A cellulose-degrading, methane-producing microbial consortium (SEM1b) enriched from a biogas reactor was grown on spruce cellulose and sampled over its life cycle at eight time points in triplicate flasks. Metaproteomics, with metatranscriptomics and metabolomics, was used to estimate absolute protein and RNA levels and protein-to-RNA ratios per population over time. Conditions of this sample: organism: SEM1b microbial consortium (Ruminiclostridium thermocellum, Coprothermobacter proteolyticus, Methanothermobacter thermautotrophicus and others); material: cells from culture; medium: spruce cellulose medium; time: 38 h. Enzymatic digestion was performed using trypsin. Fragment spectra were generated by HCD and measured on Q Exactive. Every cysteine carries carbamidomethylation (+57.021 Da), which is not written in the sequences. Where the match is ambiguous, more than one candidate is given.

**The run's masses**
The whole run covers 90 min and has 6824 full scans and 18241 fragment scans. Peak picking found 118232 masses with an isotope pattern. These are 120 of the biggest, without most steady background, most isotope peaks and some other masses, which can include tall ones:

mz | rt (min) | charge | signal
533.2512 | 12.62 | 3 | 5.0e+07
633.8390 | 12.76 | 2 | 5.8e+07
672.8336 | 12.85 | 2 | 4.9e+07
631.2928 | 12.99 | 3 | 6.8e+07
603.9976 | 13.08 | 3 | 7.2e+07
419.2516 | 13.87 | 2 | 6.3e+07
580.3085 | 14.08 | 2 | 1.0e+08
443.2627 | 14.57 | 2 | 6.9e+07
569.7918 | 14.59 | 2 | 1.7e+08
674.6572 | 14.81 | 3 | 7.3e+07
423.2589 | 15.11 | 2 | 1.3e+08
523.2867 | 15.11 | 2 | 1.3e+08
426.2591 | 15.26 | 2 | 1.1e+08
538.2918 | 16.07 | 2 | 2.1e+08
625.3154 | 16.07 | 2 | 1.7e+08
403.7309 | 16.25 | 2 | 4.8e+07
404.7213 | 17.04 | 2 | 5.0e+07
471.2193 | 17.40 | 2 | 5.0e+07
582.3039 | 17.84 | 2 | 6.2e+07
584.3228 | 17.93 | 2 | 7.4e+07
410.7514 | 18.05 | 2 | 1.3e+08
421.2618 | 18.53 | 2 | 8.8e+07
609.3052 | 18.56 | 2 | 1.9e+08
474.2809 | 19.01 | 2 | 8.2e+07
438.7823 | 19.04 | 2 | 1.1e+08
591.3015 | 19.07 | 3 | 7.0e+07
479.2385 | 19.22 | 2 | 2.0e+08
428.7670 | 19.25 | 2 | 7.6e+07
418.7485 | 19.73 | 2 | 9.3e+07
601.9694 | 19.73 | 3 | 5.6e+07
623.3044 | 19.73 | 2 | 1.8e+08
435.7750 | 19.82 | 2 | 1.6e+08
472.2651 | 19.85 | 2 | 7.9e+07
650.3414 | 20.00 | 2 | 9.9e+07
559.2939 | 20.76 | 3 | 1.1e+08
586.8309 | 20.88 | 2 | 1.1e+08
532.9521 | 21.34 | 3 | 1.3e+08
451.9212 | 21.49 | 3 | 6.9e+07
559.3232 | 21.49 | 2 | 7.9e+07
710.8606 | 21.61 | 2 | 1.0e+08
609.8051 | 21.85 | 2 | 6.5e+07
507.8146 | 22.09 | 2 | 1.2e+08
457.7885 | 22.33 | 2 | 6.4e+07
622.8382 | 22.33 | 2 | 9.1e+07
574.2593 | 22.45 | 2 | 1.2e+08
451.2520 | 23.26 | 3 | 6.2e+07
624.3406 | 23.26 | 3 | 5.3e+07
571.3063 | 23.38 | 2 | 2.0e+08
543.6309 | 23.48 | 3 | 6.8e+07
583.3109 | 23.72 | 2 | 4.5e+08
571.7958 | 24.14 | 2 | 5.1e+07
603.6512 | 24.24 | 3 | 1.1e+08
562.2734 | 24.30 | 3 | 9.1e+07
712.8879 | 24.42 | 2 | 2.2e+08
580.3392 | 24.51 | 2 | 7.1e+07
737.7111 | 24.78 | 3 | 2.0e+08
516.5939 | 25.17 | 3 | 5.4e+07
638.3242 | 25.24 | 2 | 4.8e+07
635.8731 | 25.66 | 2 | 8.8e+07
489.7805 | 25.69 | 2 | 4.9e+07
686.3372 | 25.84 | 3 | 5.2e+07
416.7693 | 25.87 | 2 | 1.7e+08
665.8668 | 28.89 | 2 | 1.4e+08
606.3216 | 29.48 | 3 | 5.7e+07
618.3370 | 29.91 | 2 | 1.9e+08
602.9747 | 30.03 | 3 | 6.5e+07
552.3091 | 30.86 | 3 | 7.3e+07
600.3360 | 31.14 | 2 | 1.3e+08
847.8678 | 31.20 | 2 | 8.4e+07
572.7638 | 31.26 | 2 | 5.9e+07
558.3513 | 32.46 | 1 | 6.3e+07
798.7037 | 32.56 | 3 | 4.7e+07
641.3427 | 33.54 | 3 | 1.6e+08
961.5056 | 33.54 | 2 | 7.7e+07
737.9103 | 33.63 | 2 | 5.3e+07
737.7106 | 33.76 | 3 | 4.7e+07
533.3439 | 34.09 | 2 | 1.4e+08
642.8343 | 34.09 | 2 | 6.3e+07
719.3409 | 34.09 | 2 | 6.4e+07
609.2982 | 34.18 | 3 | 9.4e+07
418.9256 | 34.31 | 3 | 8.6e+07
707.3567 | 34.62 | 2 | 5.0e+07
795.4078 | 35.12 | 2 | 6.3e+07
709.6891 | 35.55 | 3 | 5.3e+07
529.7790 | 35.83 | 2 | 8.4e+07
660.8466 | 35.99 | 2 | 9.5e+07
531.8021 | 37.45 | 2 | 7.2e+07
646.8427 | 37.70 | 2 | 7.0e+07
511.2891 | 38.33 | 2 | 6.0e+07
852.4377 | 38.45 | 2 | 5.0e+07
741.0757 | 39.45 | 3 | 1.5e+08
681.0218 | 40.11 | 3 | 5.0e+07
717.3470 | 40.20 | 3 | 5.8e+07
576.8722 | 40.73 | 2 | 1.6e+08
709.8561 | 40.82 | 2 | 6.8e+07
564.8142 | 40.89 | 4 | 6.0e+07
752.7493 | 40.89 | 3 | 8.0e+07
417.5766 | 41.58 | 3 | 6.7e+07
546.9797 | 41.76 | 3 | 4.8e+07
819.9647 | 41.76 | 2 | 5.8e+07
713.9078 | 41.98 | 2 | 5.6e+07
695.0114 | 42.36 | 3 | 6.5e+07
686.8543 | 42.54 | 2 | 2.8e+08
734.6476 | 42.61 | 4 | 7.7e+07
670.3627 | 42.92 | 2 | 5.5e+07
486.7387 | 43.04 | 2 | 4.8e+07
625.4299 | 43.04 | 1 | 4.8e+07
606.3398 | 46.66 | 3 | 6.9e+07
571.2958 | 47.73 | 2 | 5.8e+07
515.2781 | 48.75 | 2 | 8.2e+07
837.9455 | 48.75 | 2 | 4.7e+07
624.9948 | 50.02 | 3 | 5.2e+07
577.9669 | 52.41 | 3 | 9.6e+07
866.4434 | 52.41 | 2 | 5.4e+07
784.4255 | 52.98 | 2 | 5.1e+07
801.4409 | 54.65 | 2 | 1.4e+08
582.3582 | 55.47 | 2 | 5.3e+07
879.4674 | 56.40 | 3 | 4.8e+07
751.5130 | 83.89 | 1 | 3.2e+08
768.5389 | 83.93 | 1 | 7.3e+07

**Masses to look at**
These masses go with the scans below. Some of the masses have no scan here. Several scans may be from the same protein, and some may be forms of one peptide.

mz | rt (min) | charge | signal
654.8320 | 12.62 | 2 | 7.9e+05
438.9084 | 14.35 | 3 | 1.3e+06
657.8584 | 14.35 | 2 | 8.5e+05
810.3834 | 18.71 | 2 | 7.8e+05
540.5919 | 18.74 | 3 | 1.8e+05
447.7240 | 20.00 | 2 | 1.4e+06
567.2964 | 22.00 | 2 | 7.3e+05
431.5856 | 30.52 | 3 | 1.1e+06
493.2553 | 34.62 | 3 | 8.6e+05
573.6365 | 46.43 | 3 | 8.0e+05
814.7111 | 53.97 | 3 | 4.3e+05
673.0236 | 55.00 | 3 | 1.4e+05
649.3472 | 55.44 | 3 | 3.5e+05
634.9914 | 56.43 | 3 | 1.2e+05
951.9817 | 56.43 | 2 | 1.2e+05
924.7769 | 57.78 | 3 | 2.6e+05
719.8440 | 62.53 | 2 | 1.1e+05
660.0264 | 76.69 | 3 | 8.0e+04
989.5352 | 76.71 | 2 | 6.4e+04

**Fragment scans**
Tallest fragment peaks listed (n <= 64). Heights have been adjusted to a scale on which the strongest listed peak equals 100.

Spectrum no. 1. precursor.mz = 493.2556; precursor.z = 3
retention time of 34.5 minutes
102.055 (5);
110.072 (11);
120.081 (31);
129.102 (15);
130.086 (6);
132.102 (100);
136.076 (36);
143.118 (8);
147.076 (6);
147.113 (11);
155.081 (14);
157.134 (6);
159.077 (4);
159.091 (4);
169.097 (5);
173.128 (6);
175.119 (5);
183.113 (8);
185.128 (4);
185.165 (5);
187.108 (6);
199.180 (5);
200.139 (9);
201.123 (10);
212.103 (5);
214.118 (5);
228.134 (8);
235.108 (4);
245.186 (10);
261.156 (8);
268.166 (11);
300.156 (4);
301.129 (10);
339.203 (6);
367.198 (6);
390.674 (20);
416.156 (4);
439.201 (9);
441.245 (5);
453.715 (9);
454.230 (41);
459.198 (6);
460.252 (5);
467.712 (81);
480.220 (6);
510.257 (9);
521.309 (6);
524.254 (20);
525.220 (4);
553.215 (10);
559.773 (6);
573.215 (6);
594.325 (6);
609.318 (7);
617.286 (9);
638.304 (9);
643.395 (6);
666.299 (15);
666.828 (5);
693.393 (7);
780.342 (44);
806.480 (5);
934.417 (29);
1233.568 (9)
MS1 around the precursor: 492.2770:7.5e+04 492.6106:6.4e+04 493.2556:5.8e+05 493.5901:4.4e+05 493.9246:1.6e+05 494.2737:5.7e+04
Matched peaks:
H immonium: 110.07
y1: 132.10
Y immonium: 136.08
internal PG: 155.08
internal LA-CO: 157.13
internal LA: 185.13
internal IN-CO: 200.14
internal NP: 212.10
internal IN: 228.13
y2: 245.19
internal PGL: 268.17
internal LAD: 300.16
b2: 301.13
internal PGLA: 339.20
b6++: 390.67
b3: 416.16
b7++: 439.20
internal PGLAD: 454.23
b8-NH3++: 459.20
b8++: 467.71
internal DHIN: 480.22
b9++: 524.25
a4: 525.22
b4: 553.22
b10++: 559.77
b11++: 617.29
a5: 638.30
b5: 666.30
b6: 780.34
b8: 934.42
b11: 1233.57
Best candidate: YHDHINPGLADLL
Est. probability: 99%
From: Putrescine aminotransferase (Putrescine--2-oxoglutaricacid transaminase) (PATase) (PAT) (COPRO5265_0652, B5Y8A4, Coprothermobacter proteolyticus)

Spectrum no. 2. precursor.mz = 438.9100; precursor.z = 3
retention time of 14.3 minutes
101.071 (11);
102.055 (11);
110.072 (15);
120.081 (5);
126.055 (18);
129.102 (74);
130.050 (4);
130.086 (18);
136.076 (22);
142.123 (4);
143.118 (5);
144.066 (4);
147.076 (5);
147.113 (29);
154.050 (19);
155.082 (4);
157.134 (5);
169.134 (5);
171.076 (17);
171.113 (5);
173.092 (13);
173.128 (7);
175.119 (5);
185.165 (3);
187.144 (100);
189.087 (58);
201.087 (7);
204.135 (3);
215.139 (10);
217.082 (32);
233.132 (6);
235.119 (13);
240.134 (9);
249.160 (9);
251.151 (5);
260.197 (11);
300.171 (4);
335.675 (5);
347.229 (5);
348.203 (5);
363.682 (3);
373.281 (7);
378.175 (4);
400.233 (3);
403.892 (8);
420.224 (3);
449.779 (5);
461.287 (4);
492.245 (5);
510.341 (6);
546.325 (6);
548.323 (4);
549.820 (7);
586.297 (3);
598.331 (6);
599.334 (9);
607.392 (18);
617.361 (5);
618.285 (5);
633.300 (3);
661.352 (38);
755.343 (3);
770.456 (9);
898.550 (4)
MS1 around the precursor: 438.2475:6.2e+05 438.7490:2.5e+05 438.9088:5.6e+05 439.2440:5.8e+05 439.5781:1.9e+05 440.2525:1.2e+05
Matched peaks:
E immonium: 102.06
H immonium: 110.07
y1-H2O: 129.10
y1-NH3: 130.09
Y immonium: 136.08
y1: 147.11
internal EA-CO: 173.09
y3++: 187.14
a2: 189.09
internal EA: 201.09
b2: 217.08
internal PH: 235.12
internal HL: 251.15
y2: 260.20
internal PHL: 348.20
y3: 373.28
y7++: 449.78
internal PHLI: 461.29
internal AEKY: 492.25
y4: 510.34
y9++: 549.82
y5: 607.39
y6: 770.46
y7: 898.55
Best candidate: SEAEKYPHLIK
Est. probability: 99%
From: Putrescine aminotransferase (Putrescine--2-oxoglutaricacid transaminase) (PATase) (PAT) (COPRO5265_0652, B5Y8A4, Coprothermobacter proteolyticus)

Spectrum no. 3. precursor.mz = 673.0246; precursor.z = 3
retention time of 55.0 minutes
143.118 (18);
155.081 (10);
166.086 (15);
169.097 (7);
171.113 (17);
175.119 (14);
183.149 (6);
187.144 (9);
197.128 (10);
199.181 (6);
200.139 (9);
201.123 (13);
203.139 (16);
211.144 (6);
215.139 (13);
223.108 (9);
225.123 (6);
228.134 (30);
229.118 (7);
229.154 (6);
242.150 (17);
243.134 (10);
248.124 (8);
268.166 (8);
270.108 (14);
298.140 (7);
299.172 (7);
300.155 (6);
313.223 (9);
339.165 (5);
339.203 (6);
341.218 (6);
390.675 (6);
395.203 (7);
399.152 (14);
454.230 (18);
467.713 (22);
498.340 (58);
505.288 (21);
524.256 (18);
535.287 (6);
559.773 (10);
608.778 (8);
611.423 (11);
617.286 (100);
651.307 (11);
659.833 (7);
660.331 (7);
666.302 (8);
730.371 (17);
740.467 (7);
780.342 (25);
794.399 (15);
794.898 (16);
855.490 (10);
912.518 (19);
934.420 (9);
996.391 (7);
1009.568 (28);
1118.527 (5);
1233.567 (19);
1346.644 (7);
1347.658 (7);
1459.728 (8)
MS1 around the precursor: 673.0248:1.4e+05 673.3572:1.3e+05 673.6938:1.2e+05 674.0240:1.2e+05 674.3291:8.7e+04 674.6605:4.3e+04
Compared with scan 1, this peptide measures about 539.31 Da heavier. The peaks in common include scan 1's b6, b6++, b8, b8++, b9++, b10++, b11 and b11++.
Matched peaks:
y2: 203.14
internal LGG: 228.13
y3-H2O: 242.15
internal PGL: 268.17
y4-H2O: 299.17
internal LAD: 300.16
internal PGLA: 339.20
internal LGGL: 341.22
b6++: 390.68
internal PGLAD: 454.23
b8++: 467.71
b9++: 524.26
b10++: 559.77
b11-NH3++: 608.78
b11++: 617.29
b5: 666.30
b13++: 730.37
b6: 780.34
b14++: 794.40
b14++ 13C: 794.90
b8: 934.42
b11: 1233.57
b12: 1346.64
b12 13C: 1347.66
b13: 1459.73
Best candidate: YHDHINPGLADLLQLGGLA
Est. probability: 99%
From: Putrescine aminotransferase (Putrescine--2-oxoglutaricacid transaminase) (PATase) (PAT) (COPRO5265_0652, B5Y8A4, Coprothermobacter proteolyticus)

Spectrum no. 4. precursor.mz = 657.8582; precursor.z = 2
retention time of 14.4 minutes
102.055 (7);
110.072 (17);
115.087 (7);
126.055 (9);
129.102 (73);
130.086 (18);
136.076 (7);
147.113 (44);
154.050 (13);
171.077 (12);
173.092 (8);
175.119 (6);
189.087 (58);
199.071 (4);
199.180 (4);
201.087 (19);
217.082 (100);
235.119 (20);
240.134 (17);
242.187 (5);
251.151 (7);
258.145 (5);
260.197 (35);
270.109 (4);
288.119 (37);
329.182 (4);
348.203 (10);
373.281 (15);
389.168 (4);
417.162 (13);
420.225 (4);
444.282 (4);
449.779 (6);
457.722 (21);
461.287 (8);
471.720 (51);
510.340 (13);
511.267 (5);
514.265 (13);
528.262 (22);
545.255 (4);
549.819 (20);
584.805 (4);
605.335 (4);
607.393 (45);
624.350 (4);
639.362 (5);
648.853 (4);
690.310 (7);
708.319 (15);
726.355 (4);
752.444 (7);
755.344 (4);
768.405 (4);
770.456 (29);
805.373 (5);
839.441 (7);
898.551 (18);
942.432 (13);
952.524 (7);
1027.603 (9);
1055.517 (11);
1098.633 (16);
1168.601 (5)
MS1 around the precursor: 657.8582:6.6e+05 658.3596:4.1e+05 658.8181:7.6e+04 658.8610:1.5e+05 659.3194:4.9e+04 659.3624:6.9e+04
Same neutral mass as scan 2, in a different charge state and at about the same time. Shared peaks include that scan's y2, y3, y4, y5, y6, y7, y7++ and y9++.
Matched peaks:
E immonium: 102.06
H immonium: 110.07
y1-H2O: 129.10
y1-NH3: 130.09
Y immonium: 136.08
y1: 147.11
internal EA-CO: 173.09
a2: 189.09
b2-H2O: 199.07
internal EA: 201.09
b2: 217.08
internal PH: 235.12
internal EK-H2O: 240.13
y2-H2O: 242.19
internal HL: 251.15
internal EK: 258.15
y2: 260.20
b3-H2O: 270.11
b3: 288.12
internal AEK: 329.18
internal PHL: 348.20
y3: 373.28
a4: 389.17
b4: 417.16
y7++: 449.78
internal PHLI: 461.29
b8++: 471.72
y4: 510.34
internal YPHL: 511.27
b9++: 528.26
b5: 545.26
y9++: 549.82
b10++: 584.81
y10-H2O++: 605.34
y5: 607.39
precursor-H2O++: 648.85
b6-H2O: 690.31
b6: 708.32
y6: 770.46
b7: 805.37
y7: 898.55
b8: 942.43
y8: 1027.60
b9: 1055.52
y9: 1098.63
b10: 1168.60
Best candidate: SEAEKYPHLIK
Est. probability: 99%
From: Putrescine aminotransferase (Putrescine--2-oxoglutaricacid transaminase) (PATase) (PAT) (COPRO5265_0652, B5Y8A4, Coprothermobacter proteolyticus)

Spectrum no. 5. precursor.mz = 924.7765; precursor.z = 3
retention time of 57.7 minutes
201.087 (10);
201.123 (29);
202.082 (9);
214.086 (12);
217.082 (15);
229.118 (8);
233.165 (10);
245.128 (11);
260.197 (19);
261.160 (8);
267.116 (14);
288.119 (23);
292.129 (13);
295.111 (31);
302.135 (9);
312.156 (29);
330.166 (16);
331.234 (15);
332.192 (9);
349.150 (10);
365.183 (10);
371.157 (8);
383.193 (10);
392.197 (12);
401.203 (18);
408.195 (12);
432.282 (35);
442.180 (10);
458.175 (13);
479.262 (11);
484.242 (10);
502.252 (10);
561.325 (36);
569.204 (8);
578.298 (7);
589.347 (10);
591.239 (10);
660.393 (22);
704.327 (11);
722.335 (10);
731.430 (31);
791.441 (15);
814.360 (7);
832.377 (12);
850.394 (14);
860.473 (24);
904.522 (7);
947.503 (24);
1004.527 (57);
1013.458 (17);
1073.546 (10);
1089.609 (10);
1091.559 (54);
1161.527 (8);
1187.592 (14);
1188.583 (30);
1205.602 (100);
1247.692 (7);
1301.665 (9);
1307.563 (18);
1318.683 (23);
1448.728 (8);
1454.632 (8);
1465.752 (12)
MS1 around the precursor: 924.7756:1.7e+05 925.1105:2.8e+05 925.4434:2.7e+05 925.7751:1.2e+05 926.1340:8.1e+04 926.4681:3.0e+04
Matched peaks:
internal EA: 201.09
b2: 201.12
internal NS: 202.08
internal SE: 217.08
internal VE: 229.12
internal FL-CO: 233.17
y2: 260.20
internal FL: 261.16
internal FM[+15.9949]-CO: 267.12
internal SEA: 288.12
internal YQ: 292.13
internal FM[+15.9949]: 295.11
internal EAT: 302.14
b3-H2O: 312.16
b3: 330.17
y3: 331.23
internal GYQ: 349.15
b4-H2O: 383.19
b4: 401.20
internal M[+15.9949]FL: 408.20
y4: 432.28
internal FM[+15.9949]F: 442.18
internal YFM[+15.9949]: 458.18
b5-H2O: 484.24
b5: 502.25
y5: 561.33
y6: 660.39
b7-H2O: 704.33
b7: 722.34
y7: 731.43
b8-H2O: 832.38
b8: 850.39
y8: 860.47
y9: 947.50
y10: 1004.53
b9: 1013.46
y11-H2O: 1073.55
y11: 1091.56
y12-H2O: 1187.59
y12-NH3: 1188.58
y12: 1205.60
y13-NH3: 1301.67
b11: 1307.56
y13: 1318.68
y14-NH3: 1448.73
b12: 1454.63
y14: 1465.75
Best candidate: LSEATGYQYFM[+15.9949]FLNSGSEAVETALK
Est. probability: 99%
From: Putrescine aminotransferase (Putrescine--2-oxoglutaricacid transaminase) (PATase) (PAT) (COPRO5265_0652, B5Y8A4, Coprothermobacter proteolyticus)

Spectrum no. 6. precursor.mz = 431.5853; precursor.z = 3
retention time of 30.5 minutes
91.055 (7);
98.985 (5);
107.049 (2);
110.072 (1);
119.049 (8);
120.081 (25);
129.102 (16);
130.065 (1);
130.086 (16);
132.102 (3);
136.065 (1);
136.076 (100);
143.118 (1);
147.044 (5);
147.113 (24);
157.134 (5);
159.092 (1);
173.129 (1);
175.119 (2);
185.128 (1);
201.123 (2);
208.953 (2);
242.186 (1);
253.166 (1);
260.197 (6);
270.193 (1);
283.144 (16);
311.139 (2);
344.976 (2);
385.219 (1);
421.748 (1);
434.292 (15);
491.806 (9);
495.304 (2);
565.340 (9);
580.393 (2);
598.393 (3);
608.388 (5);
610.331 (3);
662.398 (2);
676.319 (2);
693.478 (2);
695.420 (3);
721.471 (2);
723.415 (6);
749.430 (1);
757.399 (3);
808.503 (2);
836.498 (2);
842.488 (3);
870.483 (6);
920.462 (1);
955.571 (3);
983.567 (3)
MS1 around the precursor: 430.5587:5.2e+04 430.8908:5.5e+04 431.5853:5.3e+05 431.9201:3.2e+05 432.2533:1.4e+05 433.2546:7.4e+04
Matched peaks:
F immonium: 120.08
y1-H2O: 129.10
y1-NH3: 130.09
Y immonium: 136.08
y1: 147.11
y2-H2O: 242.19
y2: 260.20
internal LR: 270.19
a2: 283.14
b2: 311.14
internal DLR: 385.22
y8++: 434.29
y9++: 491.81
y10++: 565.34
y6: 598.39
b8: 920.46
Best candidate: YFDLRPAGIIK
Est. probability: 99%
From: S-adenosylmethionine synthase (metK, A3DHM4, Acetivibrio thermocellus)

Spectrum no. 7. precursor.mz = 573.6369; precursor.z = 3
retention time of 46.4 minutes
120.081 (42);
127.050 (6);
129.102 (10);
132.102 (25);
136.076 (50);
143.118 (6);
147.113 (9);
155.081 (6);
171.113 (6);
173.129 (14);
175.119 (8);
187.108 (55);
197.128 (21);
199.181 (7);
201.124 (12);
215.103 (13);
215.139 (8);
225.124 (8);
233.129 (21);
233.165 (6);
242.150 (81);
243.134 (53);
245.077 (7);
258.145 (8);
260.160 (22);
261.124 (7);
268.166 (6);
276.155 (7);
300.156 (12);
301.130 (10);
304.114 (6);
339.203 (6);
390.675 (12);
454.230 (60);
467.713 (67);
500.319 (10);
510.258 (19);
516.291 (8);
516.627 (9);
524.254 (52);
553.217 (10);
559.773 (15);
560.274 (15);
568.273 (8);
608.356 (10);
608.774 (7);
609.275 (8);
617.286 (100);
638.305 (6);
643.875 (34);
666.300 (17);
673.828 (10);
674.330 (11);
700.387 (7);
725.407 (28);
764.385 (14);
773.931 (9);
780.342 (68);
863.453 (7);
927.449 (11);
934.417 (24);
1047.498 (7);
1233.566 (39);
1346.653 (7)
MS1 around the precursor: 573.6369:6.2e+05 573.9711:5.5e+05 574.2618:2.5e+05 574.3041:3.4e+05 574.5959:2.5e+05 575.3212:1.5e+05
Relative to scan 1, the neutral mass is about 241.14 Da heavier. Recurring here: that scan's b6++, b8, b8++, b9++, b10++, b11, b11++ and y1.
Matched peaks:
y1: 132.10
Y immonium: 136.08
internal GL-CO: 143.12
internal PG: 155.08
internal GL: 171.11
y2-H2O: 242.15
y2-NH3: 243.13
y2: 260.16
internal PGL: 268.17
internal LAD: 300.16
b2: 301.13
internal PGLA: 339.20
b6++: 390.68
internal PGLAD: 454.23
b8++: 467.71
b9++: 524.25
b4: 553.22
b10++: 559.77
b10++ 13C: 560.27
b11-NH3++: 608.77
b11-NH3++ 13C: 609.28
b11++: 617.29
a5: 638.31
b5: 666.30
b12++: 673.83
b12++ 13C: 674.33
b6: 780.34
b8: 934.42
b9: 1047.50
b11: 1233.57
b12: 1346.65
Best candidate: YHDHINPGLADLLQL
Est. probability: 99%
From: Putrescine aminotransferase (Putrescine--2-oxoglutaricacid transaminase) (PATase) (PAT) (COPRO5265_0652, B5Y8A4, Coprothermobacter proteolyticus)

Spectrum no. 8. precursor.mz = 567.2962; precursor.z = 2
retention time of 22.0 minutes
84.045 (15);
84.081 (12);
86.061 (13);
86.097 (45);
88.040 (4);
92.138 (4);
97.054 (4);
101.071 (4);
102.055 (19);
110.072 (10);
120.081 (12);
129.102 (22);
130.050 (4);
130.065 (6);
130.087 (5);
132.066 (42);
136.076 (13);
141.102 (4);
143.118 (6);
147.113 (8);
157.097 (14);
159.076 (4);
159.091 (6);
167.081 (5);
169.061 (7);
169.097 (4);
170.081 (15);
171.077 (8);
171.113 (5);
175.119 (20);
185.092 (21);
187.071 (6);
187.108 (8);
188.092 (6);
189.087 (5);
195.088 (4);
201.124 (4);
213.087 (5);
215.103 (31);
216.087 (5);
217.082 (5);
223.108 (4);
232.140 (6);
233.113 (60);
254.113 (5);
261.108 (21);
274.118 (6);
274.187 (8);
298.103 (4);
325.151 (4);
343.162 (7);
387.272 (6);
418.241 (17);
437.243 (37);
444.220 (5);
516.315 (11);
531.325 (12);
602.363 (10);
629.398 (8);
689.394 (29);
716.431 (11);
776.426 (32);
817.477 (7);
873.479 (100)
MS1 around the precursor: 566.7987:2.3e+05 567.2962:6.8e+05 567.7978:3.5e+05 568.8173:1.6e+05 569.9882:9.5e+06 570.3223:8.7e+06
Matched peaks:
E-H2O immonium: 84.05
L/I immonium: 86.10
a1: 102.06
a2: 159.08
b2-H2O: 169.06
y1: 175.12
b2: 187.07
y2: 274.19
b3-H2O: 298.10
y3: 387.27
y4: 516.32
y5: 629.40
y6: 716.43
y7: 817.48
Best candidate: EGETSLEIVR selected as M+1
Est. probability: 90%
From: 37kDa nucleoid-associated protein (Cthe_0313, A3DC72, Acetivibrio thermocellus)

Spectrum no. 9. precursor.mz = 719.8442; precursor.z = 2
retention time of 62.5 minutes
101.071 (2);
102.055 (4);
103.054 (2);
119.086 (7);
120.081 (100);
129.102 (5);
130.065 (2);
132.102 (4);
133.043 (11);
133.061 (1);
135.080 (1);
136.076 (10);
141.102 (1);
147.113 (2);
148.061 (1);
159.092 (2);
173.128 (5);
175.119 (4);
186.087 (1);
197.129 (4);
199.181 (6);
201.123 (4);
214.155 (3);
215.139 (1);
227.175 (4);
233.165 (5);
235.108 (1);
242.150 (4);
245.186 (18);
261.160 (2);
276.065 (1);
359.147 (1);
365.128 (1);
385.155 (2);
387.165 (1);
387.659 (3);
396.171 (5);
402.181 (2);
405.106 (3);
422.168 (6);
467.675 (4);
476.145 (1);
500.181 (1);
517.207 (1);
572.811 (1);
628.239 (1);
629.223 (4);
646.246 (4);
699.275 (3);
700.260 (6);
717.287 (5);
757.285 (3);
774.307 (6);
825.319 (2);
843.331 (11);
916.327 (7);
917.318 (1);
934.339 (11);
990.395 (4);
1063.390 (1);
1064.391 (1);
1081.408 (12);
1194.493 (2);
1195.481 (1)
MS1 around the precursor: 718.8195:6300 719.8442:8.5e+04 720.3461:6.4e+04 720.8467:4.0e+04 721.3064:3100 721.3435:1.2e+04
Matched peaks:
a1: 101.07
E immonium: 102.06
F immonium: 120.08
y1: 132.10
C(cam) immonium: 133.04
a2: 214.16
y2-H2O: 227.18
internal FL-CO: 233.17
b2: 242.15
y2: 245.19
internal FL: 261.16
internal CD: 276.07
internal GCF: 365.13
b3-NH3: 385.16
b3: 402.18
internal CDE: 405.11
internal CDEA: 476.15
b4-NH3: 500.18
b4: 517.21
b5-H2O: 628.24
b5-NH3: 629.22
b5: 646.25
b6-H2O: 699.28
b6-NH3: 700.26
b6: 717.29
b7-NH3: 757.29
b7: 774.31
b8-H2O: 916.33
b8-NH3: 917.32
b8: 934.34
b9-H2O: 1063.39
b9-H2O 13C: 1064.39
b9: 1081.41
b10: 1194.49
Best candidate: QLCDEAGCFLIL
Est. probability: 99%
From: Putrescine aminotransferase (Putrescine--2-oxoglutaricacid transaminase) (PATase) (PAT) (COPRO5265_0652, B5Y8A4, Coprothermobacter proteolyticus)

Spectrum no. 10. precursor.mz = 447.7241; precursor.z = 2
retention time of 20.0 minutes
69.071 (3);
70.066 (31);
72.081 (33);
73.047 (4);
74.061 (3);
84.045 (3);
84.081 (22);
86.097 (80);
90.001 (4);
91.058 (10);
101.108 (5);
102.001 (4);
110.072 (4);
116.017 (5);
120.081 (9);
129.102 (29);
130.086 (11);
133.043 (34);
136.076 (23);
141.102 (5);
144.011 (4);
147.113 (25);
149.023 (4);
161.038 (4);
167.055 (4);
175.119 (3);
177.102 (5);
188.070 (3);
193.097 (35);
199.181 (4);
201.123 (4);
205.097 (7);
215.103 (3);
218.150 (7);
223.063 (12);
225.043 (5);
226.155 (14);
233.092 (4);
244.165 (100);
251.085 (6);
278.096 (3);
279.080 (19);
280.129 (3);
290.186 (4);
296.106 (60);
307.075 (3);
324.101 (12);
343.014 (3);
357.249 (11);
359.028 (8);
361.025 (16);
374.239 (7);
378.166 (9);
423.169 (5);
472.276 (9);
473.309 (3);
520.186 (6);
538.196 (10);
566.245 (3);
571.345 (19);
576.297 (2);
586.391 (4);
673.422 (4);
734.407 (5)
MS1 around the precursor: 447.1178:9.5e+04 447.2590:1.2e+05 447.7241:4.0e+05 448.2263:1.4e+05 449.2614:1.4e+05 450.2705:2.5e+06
Matched peaks:
P immonium: 70.07
V immonium: 72.08
K-NH3 immonium: 84.08
L/I immonium: 86.10
K immonium: 101.11
y1-H2O: 129.10
y1-NH3: 130.09
a1: 133.04
Y immonium: 136.08
y1: 147.11
internal VD: 215.10
y2-H2O: 226.16
y2: 244.17
a2: 296.11
b2: 324.10
y3: 357.25
internal YVD: 378.17
b3: 423.17
y4: 472.28
b4-H2O: 520.19
b4: 538.20
y5: 571.35
y6: 734.41
Best candidate: CYVDIPK
Est. probability: 99%
From: S-adenosylmethionine synthase (metK, A3DHM4, Acetivibrio thermocellus)

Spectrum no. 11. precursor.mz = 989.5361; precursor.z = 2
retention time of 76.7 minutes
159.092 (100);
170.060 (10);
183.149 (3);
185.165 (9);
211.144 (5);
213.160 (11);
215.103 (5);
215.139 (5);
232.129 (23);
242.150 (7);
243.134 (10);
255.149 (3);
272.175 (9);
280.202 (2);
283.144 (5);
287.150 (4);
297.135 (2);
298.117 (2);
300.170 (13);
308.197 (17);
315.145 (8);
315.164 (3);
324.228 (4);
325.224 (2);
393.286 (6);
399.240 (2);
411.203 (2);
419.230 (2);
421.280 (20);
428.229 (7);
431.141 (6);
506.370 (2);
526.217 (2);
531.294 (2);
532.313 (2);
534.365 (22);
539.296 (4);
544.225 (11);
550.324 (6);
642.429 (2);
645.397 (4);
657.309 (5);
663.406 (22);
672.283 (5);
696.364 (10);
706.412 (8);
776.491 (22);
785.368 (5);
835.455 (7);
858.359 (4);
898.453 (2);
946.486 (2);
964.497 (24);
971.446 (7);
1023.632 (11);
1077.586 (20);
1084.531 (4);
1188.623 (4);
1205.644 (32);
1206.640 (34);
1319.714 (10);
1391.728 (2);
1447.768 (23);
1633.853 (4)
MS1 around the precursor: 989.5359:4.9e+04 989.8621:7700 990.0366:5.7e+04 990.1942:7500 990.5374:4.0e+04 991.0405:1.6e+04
Matched peaks:
W immonium: 159.09
internal PL-CO: 183.15
internal LV-CO: 185.17
internal PL: 211.14
internal LV: 213.16
y2-NH3: 215.10
a2: 215.14
y2: 232.13
internal IQ: 242.15
b2: 243.13
internal WL-CO: 272.18
internal QW-CO: 287.15
internal WL: 300.17
internal PPL: 308.20
internal QW: 315.15
internal PLI: 324.23
internal WLV: 399.24
b4-H2O: 419.23
internal PPLI: 421.28
internal IQW: 428.23
internal GDEE: 431.14
y4: 531.29
b5-H2O: 532.31
internal PPLII: 534.37
b5: 550.32
b6-H2O: 645.40
b6: 663.41
b7: 776.49
b10: 1077.59
b11-H2O: 1188.62
b11: 1206.64
b12: 1319.71
b13: 1447.77
b14: 1633.85
Best candidate: IEPPLIIGDEEIQWLVN
Est. probability: 99%
From: Putrescine aminotransferase (Putrescine--2-oxoglutaricacid transaminase) (PATase) (PAT) (COPRO5265_0652, B5Y8A4, Coprothermobacter proteolyticus)

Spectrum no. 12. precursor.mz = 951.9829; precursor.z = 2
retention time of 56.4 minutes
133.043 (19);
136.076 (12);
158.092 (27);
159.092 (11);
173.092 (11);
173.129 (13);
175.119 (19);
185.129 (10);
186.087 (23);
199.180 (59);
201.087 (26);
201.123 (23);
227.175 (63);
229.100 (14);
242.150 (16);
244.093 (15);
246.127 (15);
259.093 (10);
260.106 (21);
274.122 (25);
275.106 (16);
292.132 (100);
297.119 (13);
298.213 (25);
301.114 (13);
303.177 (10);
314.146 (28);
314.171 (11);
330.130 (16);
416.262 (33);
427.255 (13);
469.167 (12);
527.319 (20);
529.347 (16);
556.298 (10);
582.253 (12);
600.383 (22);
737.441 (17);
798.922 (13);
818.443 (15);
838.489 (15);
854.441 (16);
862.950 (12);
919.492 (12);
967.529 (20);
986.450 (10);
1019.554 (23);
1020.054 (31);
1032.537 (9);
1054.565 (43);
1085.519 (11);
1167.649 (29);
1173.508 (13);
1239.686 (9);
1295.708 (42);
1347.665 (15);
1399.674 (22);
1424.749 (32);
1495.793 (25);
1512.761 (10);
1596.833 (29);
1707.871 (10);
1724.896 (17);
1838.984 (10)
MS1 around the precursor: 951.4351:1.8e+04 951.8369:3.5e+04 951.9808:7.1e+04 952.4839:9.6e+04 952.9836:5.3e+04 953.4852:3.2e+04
Matched peaks:
C(cam) immonium: 133.04
W immonium: 159.09
a2: 199.18
b2: 227.18
y2-H2O: 274.12
y2: 292.13
b3: 298.21
internal LAE: 314.17
internal AEE: 330.13
b4: 427.26
b5: 556.30
y7: 818.44
b8: 986.45
y9: 1032.54
b9: 1085.52
y11: 1347.67
b12: 1399.67
b13: 1512.76
Best candidate: LLAEEWEDVKADIVCL
Est. probability: 99%
From: Putrescine aminotransferase (Putrescine--2-oxoglutaricacid transaminase) (PATase) (PAT) (COPRO5265_0652, B5Y8A4, Coprothermobacter proteolyticus)

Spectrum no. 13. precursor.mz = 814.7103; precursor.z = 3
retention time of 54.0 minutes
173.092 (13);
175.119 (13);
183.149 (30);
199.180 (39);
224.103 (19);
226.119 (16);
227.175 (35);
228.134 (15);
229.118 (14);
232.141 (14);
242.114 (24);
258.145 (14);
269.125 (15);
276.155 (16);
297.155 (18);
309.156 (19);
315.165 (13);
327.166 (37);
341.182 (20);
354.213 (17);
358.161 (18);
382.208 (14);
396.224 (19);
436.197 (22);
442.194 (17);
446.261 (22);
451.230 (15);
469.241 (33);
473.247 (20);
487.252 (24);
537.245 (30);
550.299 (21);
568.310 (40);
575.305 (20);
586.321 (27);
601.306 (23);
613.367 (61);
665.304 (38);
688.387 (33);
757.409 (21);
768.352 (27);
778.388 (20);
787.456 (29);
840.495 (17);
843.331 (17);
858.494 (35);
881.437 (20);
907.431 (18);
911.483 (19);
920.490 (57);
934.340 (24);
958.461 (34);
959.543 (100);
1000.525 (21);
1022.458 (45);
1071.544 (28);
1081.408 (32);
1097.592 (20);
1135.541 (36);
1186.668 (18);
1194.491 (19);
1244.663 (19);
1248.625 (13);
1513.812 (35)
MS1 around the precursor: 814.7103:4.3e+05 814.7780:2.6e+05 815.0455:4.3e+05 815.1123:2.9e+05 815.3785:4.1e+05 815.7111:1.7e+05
Relative to scan 9, the neutral mass is about 1003.44 Da heavier. Recurring here: scan 9's b8, b9 and b10. Shifted by that mass: that scan's y1 to 1135.54 (y10 here), y2 to 1248.63 (y11 here).
Matched peaks:
y1: 175.12
y2: 232.14
y5++: 269.13
internal LDE: 358.16
y4: 436.20
y5-CH4SO: 473.25
y5: 537.25
y6-CH4SO: 601.31
y6: 665.30
y7: 778.39
y8: 907.43
b8: 934.34
y9-CH4SO: 958.46
y9: 1022.46
y10-CH4SO: 1071.54
b9: 1081.41
y10: 1135.54
b10: 1194.49
y11: 1248.63
Best candidate: QLCDEAGCFLILDEIQTGM[+15.9949]GR
Est. probability: 99%
From: Putrescine aminotransferase (Putrescine--2-oxoglutaricacid transaminase) (PATase) (PAT) (COPRO5265_0652, B5Y8A4, Coprothermobacter proteolyticus)

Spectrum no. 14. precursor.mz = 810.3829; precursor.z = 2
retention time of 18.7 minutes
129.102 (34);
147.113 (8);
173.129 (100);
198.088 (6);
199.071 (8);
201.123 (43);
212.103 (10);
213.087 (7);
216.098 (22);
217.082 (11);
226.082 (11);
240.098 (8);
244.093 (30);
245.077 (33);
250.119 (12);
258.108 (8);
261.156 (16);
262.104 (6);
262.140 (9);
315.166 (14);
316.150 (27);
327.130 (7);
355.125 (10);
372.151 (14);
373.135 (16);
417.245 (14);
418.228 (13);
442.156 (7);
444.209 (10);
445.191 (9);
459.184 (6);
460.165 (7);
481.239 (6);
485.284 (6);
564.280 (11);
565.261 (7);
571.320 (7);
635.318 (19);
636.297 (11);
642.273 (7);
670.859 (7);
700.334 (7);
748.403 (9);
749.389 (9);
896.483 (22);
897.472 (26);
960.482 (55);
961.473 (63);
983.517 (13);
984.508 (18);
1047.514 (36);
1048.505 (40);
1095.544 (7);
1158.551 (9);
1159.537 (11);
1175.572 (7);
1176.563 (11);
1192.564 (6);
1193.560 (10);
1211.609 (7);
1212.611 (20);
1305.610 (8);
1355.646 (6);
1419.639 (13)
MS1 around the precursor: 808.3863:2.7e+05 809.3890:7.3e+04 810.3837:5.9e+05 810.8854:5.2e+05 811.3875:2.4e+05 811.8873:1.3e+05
Matched peaks:
y1-H2O: 129.10
y1: 147.11
a2: 173.13
b2: 201.12
y2: 261.16
b3: 316.15
internal DEQ-H2O: 355.13
internal DEQ: 373.14
y4: 417.25
b4: 445.19
internal DEQS: 460.17
y5: 564.28
y6-CH4SO: 571.32
y6: 635.32
b6-H2O: 642.27
y7: 748.40
y9-CH4SO: 896.48
y9: 960.48
y10-CH4SO: 983.52
y10: 1047.51
y11-NH3: 1158.55
y11: 1175.57
y13-CH4SO: 1355.65
y13: 1419.64
Best candidate: SIDEQSPDIAM[+15.9949]GVNK
Est. probability: 99%
From: S-adenosylmethionine synthase (metK, A3DHM4, Acetivibrio thermocellus)

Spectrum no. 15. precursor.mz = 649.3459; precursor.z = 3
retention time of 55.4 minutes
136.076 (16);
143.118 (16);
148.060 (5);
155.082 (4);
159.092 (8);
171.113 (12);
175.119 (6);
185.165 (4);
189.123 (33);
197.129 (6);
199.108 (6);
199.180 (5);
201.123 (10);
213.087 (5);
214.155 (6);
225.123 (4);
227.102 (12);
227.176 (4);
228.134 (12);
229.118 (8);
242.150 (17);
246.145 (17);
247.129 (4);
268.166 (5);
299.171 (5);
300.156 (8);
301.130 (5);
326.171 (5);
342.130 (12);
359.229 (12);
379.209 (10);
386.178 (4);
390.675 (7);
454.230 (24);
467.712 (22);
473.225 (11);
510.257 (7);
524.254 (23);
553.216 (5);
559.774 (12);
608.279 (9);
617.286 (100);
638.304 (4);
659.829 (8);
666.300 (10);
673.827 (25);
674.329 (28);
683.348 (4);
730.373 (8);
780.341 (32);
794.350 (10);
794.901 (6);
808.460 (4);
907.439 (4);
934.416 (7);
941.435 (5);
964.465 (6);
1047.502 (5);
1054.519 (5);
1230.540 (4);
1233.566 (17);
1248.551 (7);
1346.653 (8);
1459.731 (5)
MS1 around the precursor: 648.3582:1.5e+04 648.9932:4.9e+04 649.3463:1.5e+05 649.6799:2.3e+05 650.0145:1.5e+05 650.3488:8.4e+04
Relative to scan 3, the neutral mass is about 71.04 Da lighter. Shared peaks include that scan's b8++, b9++, b10++, b11, b11++, b12, b13 and b13++.
Matched peaks:
Y immonium: 136.08
internal PG: 155.08
y2-H2O: 171.11
y2: 189.12
internal LL-CO: 199.18
internal DL-CO: 201.12
internal LQ-CO: 214.16
internal LL: 227.18
y3-H2O: 228.13
internal DL: 229.12
internal LQ: 242.15
y3: 246.15
internal PGL: 268.17
internal QLG: 299.17
internal LAD: 300.16
b2: 301.13
y4: 359.23
b6++: 390.68
internal PGLAD: 454.23
b8++: 467.71
b9++: 524.25
b4: 553.22
b10++: 559.77
b11-H2O++: 608.28
b11++: 617.29
a5: 638.30
b5: 666.30
b12++: 673.83
b12++ 13C: 674.33
b13++: 730.37
b6: 780.34
b8: 934.42
b9: 1047.50
b11: 1233.57
b12: 1346.65
b13: 1459.73
Best candidate: YHDHINPGLADLLQLGGL
Est. probability: 99%
From: Putrescine aminotransferase (Putrescine--2-oxoglutaricacid transaminase) (PATase) (PAT) (COPRO5265_0652, B5Y8A4, Coprothermobacter proteolyticus)

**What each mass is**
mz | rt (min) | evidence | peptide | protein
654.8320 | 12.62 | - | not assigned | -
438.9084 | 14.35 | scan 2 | SEAEKYPHLIK | Putrescine aminotransferase (Putrescine--2-oxoglutaricacid transaminase) (PATase) (PAT) (B5Y8A4)
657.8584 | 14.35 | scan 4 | SEAEKYPHLIK | Putrescine aminotransferase (Putrescine--2-oxoglutaricacid transaminase) (PATase) (PAT) (B5Y8A4)
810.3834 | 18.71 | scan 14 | SIDEQSPDIAM[+15.9949]GVNK | metK
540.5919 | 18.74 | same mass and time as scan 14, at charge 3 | SIDEQSPDIAM[+15.9949]GVNK | metK
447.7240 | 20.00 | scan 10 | CYVDIPK | metK
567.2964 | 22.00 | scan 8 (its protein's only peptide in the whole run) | EGETSLEIVR selected as M+1 | 37kDa nucleoid-associated protein (A3DC72) (rests on one peptide)
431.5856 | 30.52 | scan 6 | YFDLRPAGIIK | metK
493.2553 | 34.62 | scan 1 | YHDHINPGLADLL | Putrescine aminotransferase (Putrescine--2-oxoglutaricacid transaminase) (PATase) (PAT) (B5Y8A4)
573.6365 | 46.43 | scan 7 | YHDHINPGLADLLQL | Putrescine aminotransferase (Putrescine--2-oxoglutaricacid transaminase) (PATase) (PAT) (B5Y8A4)
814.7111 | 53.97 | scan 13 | QLCDEAGCFLILDEIQTGM[+15.9949]GR | Putrescine aminotransferase (Putrescine--2-oxoglutaricacid transaminase) (PATase) (PAT) (B5Y8A4)
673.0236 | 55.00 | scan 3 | YHDHINPGLADLLQLGGLA | Putrescine aminotransferase (Putrescine--2-oxoglutaricacid transaminase) (PATase) (PAT) (B5Y8A4)
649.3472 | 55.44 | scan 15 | YHDHINPGLADLLQLGGL | Putrescine aminotransferase (Putrescine--2-oxoglutaricacid transaminase) (PATase) (PAT) (B5Y8A4)
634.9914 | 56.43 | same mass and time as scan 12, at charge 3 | LLAEEWEDVKADIVCL | Putrescine aminotransferase (Putrescine--2-oxoglutaricacid transaminase) (PATase) (PAT) (B5Y8A4)
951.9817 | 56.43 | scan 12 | LLAEEWEDVKADIVCL | Putrescine aminotransferase (Putrescine--2-oxoglutaricacid transaminase) (PATase) (PAT) (B5Y8A4)
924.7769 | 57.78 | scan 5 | LSEATGYQYFM[+15.9949]FLNSGSEAVETALK | Putrescine aminotransferase (Putrescine--2-oxoglutaricacid transaminase) (PATase) (PAT) (B5Y8A4)
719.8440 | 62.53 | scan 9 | QLCDEAGCFLIL | Putrescine aminotransferase (Putrescine--2-oxoglutaricacid transaminase) (PATase) (PAT) (B5Y8A4)
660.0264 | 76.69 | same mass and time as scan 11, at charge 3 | IEPPLIIGDEEIQWLVN | Putrescine aminotransferase (Putrescine--2-oxoglutaricacid transaminase) (PATase) (PAT) (B5Y8A4)
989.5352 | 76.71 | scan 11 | IEPPLIIGDEEIQWLVN | Putrescine aminotransferase (Putrescine--2-oxoglutaricacid transaminase) (PATase) (PAT) (B5Y8A4)

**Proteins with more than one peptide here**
- Scans 1, 2, 3, 4, 5, 7, 9, 11, 12, 13 and 15: 10 peptides of Putrescine aminotransferase (Putrescine--2-oxoglutaricacid transaminase) (PATase) (PAT) (COPRO5265_0652, B5Y8A4, Coprothermobacter proteolyticus). These scans cover residues 10-28, 96-120, 211-231, 235-250, 324-334 and 379-395 of its 413 residues.
- Scans 6, 10 and 14: 3 peptides of S-adenosylmethionine synthase (metK, A3DHM4, Acetivibrio thermocellus). These scans cover residues 61-67, 95-109 and 344-354 of its 397 residues.